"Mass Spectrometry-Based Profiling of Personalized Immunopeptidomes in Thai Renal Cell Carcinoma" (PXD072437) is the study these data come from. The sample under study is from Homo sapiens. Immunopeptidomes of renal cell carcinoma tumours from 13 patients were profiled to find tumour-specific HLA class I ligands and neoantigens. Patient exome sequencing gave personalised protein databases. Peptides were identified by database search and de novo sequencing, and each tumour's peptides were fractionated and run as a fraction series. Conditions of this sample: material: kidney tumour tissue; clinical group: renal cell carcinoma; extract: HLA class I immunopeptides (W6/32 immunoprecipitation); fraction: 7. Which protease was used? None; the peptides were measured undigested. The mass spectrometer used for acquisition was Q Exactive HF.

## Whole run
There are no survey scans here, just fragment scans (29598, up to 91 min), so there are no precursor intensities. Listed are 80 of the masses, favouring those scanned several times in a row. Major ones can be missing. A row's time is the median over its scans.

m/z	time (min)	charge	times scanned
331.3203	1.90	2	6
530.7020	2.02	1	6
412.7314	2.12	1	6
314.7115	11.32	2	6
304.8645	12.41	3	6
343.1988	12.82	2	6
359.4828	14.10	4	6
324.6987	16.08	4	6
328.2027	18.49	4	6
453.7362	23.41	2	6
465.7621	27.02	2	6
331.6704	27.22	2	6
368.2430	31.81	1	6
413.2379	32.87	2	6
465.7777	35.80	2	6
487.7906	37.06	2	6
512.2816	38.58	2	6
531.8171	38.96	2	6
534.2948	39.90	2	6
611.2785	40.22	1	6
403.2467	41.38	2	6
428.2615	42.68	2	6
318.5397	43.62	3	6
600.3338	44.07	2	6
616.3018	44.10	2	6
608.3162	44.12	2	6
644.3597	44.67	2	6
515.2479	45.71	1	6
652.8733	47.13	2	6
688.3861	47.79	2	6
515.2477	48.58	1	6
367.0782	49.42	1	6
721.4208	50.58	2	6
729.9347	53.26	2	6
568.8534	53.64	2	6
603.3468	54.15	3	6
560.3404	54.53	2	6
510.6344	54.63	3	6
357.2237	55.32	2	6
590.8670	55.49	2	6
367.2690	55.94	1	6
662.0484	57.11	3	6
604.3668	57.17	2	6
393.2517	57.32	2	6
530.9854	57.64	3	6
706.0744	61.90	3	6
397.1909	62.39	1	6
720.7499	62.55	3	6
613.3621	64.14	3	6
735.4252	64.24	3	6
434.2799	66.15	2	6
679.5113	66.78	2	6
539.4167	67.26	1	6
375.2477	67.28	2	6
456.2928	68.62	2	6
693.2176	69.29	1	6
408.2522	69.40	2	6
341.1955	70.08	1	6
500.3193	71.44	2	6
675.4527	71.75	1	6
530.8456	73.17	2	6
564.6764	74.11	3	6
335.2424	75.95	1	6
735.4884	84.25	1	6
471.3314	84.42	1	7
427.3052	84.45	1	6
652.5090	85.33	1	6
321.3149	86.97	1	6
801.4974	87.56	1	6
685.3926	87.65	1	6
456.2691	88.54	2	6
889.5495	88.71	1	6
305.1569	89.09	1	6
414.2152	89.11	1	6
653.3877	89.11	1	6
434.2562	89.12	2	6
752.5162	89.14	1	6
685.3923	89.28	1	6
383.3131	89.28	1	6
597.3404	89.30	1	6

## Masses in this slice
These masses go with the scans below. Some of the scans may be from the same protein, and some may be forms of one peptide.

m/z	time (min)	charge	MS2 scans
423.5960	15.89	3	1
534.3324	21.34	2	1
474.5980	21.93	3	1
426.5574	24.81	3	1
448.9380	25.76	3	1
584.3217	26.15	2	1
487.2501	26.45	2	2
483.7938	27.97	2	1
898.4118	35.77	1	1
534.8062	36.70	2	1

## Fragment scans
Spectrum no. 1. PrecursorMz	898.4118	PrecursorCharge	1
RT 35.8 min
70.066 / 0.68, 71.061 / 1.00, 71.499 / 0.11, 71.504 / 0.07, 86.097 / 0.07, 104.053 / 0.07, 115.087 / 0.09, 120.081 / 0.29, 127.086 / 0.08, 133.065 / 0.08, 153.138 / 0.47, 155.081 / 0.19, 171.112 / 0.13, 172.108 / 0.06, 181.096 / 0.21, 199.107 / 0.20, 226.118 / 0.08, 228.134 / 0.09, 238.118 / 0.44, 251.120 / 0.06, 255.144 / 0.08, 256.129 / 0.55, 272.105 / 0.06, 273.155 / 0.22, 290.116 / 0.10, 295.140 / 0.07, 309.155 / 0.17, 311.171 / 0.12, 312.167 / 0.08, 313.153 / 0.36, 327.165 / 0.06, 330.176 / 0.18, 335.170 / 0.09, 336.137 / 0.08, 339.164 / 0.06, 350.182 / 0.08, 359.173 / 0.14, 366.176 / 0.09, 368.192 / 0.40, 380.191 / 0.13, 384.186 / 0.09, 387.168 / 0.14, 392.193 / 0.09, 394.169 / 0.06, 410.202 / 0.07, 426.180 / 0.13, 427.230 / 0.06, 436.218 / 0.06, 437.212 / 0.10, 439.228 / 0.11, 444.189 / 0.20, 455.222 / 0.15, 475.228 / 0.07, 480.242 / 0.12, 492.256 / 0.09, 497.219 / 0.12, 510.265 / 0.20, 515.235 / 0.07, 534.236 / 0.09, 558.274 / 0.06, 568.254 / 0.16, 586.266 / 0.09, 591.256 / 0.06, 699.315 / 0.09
Likeliest peptide: AAGPTGMFF
Match confidence: 90%
Competing matches: n/a
Annotated peaks: 70.066 P immonium | 104.053 M immonium | 115.087 a2 | 120.081 F immonium | 172.108 a3 | 226.118 int(AGP) | 238.118 int(GPT-H2O) | 256.129 int(GPT) | 272.105 int(TGM-H2O) | 290.116 int(TGM) | 295.140 y2-H2O | 313.153 y2 | 327.165 int(AGPT) | 336.137 int(GMF) | 380.191 b5-H2O | 387.168 int(PTGM) | 426.180 y3-H2O | 427.230 a6 | 437.212 b6-H2O | 444.189 y3 | 455.222 b6 | 534.236 int(PTGMF) | 568.254 b7-H2O | 586.266 b7 | 699.315 y6

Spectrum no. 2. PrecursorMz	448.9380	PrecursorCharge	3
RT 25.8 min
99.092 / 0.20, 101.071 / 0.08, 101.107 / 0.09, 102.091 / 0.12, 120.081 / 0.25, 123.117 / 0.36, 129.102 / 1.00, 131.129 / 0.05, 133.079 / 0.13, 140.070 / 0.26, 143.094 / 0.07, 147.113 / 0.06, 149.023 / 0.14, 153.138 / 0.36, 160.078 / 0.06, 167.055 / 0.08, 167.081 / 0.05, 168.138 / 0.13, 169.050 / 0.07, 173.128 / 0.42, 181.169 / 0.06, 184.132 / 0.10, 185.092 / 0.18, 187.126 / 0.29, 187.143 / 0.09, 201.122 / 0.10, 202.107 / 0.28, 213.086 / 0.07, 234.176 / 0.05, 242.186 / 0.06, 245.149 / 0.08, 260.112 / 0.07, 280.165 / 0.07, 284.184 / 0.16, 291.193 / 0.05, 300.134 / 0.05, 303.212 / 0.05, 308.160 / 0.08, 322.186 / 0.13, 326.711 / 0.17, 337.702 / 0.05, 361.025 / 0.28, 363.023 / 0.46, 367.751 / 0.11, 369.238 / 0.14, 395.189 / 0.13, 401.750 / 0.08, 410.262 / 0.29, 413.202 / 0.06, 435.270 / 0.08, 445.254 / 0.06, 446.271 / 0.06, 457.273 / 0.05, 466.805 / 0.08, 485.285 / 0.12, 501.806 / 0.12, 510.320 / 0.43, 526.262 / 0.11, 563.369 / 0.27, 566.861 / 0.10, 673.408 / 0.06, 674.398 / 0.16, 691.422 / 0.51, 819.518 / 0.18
Likeliest peptide: [Gln->pyro-Glu]-QTLSLKQLFRK
Match confidence: 99%
Competing matches: n/a
Annotated peaks: 101.071 Q immonium | 101.107 K immonium | 120.081 F immonium | 129.102 y1-H2O | 147.113 y1 | 185.092 a2 | 213.086 b2 | 303.212 y2 | 308.160 b3-H2O | 337.702 y5-NH3^2 | 395.189 b4-H2O | 401.750 y6-NH3^2 | 410.262 y6^2 | 413.202 b4 | 457.273 int(SLKQ) | 466.805 y7^2 | 501.806 y8-NH3^2 | 510.320 y8^2 | 563.369 y4 | 566.861 y9^2 | 674.398 y5-NH3 | 691.422 y5 | 819.518 y6

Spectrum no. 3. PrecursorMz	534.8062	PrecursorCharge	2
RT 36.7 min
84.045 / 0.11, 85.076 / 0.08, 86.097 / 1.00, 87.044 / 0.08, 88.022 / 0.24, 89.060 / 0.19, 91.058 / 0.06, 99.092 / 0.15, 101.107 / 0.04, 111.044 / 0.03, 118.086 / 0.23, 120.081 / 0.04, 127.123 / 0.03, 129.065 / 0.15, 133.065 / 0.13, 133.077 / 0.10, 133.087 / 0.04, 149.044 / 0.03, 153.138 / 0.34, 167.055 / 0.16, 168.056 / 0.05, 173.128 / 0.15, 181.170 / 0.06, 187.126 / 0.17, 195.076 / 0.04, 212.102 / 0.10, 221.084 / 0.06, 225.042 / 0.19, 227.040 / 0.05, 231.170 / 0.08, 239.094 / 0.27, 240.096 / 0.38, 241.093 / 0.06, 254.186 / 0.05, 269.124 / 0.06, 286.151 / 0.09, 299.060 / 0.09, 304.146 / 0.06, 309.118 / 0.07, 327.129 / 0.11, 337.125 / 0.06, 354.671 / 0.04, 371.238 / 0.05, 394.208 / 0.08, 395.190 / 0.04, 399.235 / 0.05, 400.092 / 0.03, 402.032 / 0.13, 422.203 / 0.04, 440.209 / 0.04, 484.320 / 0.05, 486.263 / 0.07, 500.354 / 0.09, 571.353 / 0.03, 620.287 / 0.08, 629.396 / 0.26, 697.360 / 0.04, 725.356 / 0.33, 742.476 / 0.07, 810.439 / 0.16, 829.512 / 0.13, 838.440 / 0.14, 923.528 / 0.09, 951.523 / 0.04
Likeliest peptide: [Gln->pyro-Glu]-QQSIERLLV
Match confidence: 99%
Competing matches: n/a
Annotated peaks: 84.045 a1 | 86.097 L/I immonium | 118.086 y1 | 212.102 a2 | 231.170 y2 | 240.096 b2 | 286.151 int(ER) | 309.118 b3-H2O | 327.129 b3 | 354.671 b6-NH3^2 | 399.235 int(IER) | 422.203 b4-H2O | 440.209 b4 | 486.263 int(SIER) | 500.354 y4 | 629.396 y5 | 697.360 a6 | 725.356 b6 | 742.476 y6 | 810.439 a7 | 829.512 y7 | 838.440 b7 | 923.528 a8 | 951.523 b8

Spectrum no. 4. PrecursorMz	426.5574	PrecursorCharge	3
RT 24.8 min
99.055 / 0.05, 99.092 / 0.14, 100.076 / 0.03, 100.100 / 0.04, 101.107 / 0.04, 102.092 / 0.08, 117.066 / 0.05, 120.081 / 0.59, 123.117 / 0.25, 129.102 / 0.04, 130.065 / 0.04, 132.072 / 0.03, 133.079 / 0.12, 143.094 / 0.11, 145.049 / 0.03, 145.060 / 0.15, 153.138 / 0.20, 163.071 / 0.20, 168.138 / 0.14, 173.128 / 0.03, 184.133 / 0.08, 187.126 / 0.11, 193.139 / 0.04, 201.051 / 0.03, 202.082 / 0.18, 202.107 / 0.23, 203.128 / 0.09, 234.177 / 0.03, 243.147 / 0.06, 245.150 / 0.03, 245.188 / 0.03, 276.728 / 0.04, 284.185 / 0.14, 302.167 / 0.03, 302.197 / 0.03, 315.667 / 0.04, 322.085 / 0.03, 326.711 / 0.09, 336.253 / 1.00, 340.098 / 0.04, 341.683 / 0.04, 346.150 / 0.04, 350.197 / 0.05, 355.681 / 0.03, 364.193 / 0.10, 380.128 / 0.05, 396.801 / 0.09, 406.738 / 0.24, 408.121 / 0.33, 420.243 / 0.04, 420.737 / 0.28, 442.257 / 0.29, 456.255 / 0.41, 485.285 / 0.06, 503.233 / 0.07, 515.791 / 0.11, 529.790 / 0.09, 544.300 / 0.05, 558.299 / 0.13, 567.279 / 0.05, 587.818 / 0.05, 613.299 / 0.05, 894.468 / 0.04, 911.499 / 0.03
Likeliest peptide: RRMWPLAFGSG
Match confidence: 98%
Competing matches: n/a
Annotated peaks: 120.081 F immonium | 145.060 y2-H2O | 163.071 y2 | 202.082 y3-H2O | 315.667 b4^2 | 355.681 b5-NH3^2 | 364.193 b5^2 | 420.737 b6^2 | 456.255 b7^2 | 529.790 b8^2 | 558.299 b9^2 | 613.299 b4-NH3 | 894.468 b7-NH3 | 911.499 b7

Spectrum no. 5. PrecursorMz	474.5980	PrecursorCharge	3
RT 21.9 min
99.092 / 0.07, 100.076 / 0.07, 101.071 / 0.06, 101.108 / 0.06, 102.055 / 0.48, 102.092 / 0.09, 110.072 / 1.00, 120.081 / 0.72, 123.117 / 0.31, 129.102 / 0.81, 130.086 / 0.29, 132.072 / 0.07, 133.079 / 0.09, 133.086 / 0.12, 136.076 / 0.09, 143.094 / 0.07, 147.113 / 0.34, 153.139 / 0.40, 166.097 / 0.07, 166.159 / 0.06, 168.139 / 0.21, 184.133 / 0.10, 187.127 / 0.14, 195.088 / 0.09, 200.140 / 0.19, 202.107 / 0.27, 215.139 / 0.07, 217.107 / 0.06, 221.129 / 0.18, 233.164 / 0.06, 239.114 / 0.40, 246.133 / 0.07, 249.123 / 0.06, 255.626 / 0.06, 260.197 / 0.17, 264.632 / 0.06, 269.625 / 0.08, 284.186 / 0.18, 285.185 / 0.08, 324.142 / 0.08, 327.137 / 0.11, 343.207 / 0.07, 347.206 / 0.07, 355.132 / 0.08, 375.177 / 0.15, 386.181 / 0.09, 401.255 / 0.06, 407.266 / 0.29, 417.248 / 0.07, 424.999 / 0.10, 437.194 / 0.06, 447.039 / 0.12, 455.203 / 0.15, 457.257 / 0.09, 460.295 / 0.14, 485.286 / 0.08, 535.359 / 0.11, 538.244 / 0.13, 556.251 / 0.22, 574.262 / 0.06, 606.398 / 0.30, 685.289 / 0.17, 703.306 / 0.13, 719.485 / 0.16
Likeliest peptide: HTFSTEIAKFLK
Match confidence: 99%
Competing matches: n/a
Annotated peaks: 101.108 K immonium | 102.055 E immonium | 110.072 H immonium | 120.081 F immonium | 129.102 y1-H2O | 130.086 y1-NH3 | 147.113 y1 | 200.140 int(AK) | 221.129 int(TF-CO) | 239.114 b2 | 249.123 int(TF) | 260.197 y2 | 347.206 int(AKF) | 386.181 b3 | 407.266 y3 | 455.203 b4-H2O | 535.359 y4 | 556.251 b5-H2O | 574.262 b5 | 606.398 y5 | 685.289 b6-H2O | 703.306 b6 | 719.485 y6

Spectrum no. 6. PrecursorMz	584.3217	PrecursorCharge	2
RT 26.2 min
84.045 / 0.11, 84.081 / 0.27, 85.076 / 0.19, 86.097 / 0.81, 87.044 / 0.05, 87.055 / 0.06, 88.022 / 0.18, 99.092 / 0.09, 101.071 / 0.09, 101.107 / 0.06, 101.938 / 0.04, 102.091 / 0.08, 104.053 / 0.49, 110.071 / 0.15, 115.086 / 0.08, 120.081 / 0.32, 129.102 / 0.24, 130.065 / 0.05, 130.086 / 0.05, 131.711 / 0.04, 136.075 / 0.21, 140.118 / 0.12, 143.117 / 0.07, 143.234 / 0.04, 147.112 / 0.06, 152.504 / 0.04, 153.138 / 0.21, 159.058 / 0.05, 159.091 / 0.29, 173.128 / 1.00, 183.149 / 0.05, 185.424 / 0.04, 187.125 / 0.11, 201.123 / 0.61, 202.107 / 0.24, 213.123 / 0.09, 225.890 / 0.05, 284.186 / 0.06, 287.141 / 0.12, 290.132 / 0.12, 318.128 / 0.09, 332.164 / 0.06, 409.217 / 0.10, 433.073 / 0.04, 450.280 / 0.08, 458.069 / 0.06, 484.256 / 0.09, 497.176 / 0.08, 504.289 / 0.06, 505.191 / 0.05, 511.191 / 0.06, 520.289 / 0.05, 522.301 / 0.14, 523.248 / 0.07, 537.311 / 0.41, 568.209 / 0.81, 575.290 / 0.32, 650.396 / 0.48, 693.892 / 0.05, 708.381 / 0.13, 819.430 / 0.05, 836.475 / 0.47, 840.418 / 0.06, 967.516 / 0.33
Likeliest peptide: SLMWLSFRK
Match confidence: 99%
Competing matches: n/a
Annotated peaks: 84.081 K-NH3 immonium | 86.097 L/I immonium | 101.107 K immonium | 104.053 M immonium | 120.081 F immonium | 129.102 y1-H2O | 130.086 y1-NH3 | 147.112 y1 | 159.091 W immonium | 173.128 a2 | 201.123 b2 | 290.132 int(MW-CO) | 318.128 int(MW) | 332.164 b3 | 450.280 y3 | 484.256 y7^2 | 504.289 int(LSFR) | 520.289 y4-NH3 | 537.311 y4 | 650.396 y5 | 836.475 y6 | 967.516 y7

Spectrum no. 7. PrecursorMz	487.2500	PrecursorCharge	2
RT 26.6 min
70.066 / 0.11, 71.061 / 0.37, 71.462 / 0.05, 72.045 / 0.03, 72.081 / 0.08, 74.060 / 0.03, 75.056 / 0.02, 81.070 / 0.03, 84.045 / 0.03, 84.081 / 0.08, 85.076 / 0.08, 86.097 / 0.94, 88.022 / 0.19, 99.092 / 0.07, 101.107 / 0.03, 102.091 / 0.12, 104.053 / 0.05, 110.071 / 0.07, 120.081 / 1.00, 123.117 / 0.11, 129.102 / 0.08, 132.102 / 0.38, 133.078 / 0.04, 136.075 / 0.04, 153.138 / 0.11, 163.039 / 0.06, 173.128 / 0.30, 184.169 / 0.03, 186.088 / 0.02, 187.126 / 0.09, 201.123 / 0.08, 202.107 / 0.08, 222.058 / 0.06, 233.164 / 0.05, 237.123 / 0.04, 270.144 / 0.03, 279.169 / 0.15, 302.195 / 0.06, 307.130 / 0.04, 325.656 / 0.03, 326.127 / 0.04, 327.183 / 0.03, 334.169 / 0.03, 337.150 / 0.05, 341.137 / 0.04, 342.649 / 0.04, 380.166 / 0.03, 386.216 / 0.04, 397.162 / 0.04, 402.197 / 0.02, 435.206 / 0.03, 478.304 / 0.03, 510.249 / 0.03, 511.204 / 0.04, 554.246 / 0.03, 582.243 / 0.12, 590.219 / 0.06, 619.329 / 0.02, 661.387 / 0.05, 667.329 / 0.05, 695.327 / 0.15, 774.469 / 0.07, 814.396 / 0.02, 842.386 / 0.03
Likeliest peptide: GQGHMALFI
Match confidence: 90%
Competing matches: n/a
Annotated peaks: 84.045 Q-NH3 immonium | 86.097 L/I immonium | 104.053 M immonium | 110.071 H immonium | 120.081 F immonium | 132.102 y1 | 186.088 b2 | 279.169 y2 | 326.127 int(GHM) | 380.166 b4 | 397.162 int(GHMA) | 511.204 b5 | 554.246 a6 | 582.243 b6 | 667.329 a7 | 695.327 b7

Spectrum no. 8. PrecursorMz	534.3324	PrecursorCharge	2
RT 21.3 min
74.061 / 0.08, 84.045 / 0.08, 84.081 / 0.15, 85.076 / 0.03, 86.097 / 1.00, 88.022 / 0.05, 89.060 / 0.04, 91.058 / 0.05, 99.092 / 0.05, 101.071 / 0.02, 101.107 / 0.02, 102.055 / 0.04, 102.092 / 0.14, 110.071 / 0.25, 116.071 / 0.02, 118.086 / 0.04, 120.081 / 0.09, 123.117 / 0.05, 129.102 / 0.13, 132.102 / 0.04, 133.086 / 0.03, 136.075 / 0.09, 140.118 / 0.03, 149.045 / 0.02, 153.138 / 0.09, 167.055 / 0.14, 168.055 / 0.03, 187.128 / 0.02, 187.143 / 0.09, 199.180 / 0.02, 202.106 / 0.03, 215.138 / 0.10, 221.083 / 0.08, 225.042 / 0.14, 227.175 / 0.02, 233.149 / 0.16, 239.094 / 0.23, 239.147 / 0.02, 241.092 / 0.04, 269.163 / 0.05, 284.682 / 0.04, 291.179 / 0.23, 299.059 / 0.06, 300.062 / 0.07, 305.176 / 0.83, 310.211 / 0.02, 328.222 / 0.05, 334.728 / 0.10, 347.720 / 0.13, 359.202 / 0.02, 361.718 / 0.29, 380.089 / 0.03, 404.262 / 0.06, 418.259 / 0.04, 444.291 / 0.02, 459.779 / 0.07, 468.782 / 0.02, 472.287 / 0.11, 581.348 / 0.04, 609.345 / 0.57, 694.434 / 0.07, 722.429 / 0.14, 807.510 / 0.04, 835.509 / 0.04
Likeliest peptide: TRTLHLLTL
Match confidence: 98%
Competing matches: n/a
Annotated peaks: 74.061 a1 | 86.097 L/I immonium | 110.071 H immonium | 132.102 y1 | 199.180 int(LL-CO) | 215.138 y2-H2O | 227.175 int(LL) | 233.149 y2 | 305.176 b5^2 | 328.222 y3-H2O | 359.202 b3 | 361.718 b6^2 | 418.259 b7^2 | 444.291 a4 | 459.779 b8-H2O^2 | 468.782 b8^2 | 472.287 b4 | 581.348 a5 | 609.345 b5 | 694.434 a6 | 722.429 b6 | 835.509 b7

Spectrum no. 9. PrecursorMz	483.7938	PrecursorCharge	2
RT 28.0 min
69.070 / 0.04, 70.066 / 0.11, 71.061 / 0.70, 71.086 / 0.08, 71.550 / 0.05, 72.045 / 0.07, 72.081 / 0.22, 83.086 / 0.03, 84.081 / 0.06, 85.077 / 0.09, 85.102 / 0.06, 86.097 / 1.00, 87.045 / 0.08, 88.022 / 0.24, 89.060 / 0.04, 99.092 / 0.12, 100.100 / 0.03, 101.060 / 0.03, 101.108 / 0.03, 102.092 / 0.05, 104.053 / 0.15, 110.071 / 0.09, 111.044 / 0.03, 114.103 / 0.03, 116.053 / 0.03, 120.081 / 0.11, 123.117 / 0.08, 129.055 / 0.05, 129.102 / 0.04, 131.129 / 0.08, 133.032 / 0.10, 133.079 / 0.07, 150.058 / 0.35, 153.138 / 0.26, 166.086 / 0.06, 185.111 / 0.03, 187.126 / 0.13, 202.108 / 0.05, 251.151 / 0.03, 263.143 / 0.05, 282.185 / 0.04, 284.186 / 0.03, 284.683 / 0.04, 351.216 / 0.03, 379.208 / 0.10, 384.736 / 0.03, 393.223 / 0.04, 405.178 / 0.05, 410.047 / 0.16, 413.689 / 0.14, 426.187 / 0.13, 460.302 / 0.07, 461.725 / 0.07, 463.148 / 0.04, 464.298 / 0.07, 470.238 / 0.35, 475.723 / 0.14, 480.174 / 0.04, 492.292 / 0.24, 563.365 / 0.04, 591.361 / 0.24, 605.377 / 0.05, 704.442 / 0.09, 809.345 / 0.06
Likeliest peptide: VAAHLVIIM
Match confidence: 85%
Competing matches: n/a
Annotated peaks: 72.081 V immonium | 86.097 L/I immonium | 104.053 M immonium | 110.071 H immonium | 150.058 y1 | 263.143 y2 | 351.216 a4 | 379.208 b4 | 393.223 int(AAHL) | 464.298 a5 | 492.292 b5 | 563.365 a6 | 591.361 b6 | 704.442 b7

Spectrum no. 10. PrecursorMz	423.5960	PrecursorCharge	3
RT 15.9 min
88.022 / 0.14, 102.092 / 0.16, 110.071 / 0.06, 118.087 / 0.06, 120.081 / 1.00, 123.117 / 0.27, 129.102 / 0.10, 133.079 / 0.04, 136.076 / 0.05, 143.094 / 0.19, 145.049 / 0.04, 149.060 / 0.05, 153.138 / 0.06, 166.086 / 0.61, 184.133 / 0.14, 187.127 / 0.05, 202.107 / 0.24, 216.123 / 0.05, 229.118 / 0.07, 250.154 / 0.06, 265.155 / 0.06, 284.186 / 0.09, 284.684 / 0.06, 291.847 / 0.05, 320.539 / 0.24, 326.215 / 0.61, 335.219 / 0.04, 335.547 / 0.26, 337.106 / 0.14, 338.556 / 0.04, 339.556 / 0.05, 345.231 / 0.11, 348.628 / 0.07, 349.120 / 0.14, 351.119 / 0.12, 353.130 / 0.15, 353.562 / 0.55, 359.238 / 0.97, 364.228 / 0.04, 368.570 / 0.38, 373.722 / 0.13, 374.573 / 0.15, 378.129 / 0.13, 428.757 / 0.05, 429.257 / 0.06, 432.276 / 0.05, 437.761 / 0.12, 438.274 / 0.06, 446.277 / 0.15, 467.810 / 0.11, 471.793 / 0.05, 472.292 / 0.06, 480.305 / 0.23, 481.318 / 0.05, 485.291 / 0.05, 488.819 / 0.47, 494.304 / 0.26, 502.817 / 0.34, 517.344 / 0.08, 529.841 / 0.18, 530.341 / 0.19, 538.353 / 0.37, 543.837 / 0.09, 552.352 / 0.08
Likeliest peptide: RRFRKFLVF
Match confidence: 90%
Competing matches: n/a
Annotated peaks: 120.081 F immonium | 166.086 y1 | 265.155 y2 | 364.228 b5-NH3^2 | 437.761 b6-NH3^2 | 446.277 b6^2 | 494.304 b7-NH3^2 | 502.817 b7^2 | 543.837 b8-NH3^2 | 552.352 b8^2

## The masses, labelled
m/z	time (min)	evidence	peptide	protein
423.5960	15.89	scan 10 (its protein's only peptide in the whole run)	RRFRKFLVF	GDI1 (rests on one peptide)
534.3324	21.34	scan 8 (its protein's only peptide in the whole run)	TRTLHLLTL	FEZ2 (rests on one peptide)
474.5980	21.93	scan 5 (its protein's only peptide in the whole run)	HTFSTEIAKFLK	PDIA4 (rests on one peptide)
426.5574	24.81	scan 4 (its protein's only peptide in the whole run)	RRMWPLAFGSG	MICOS10 (rests on one peptide)
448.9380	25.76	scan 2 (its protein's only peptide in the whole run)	[Gln->pyro-Glu]-QTLSLKQLFRK	SMC3 (rests on one peptide)
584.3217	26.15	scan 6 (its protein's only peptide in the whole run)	SLMWLSFRK	VKORC1 (rests on one peptide)
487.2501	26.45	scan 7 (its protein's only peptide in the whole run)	GQGHMALFI	SIGLEC1 (rests on one peptide)
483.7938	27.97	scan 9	VAAHLVIIM	SNRNP200
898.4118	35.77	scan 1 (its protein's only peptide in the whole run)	AAGPTGMFF	POLR2A (rests on one peptide)
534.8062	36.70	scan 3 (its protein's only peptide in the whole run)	[Gln->pyro-Glu]-QQSIERLLV	SNU13 (rests on one peptide)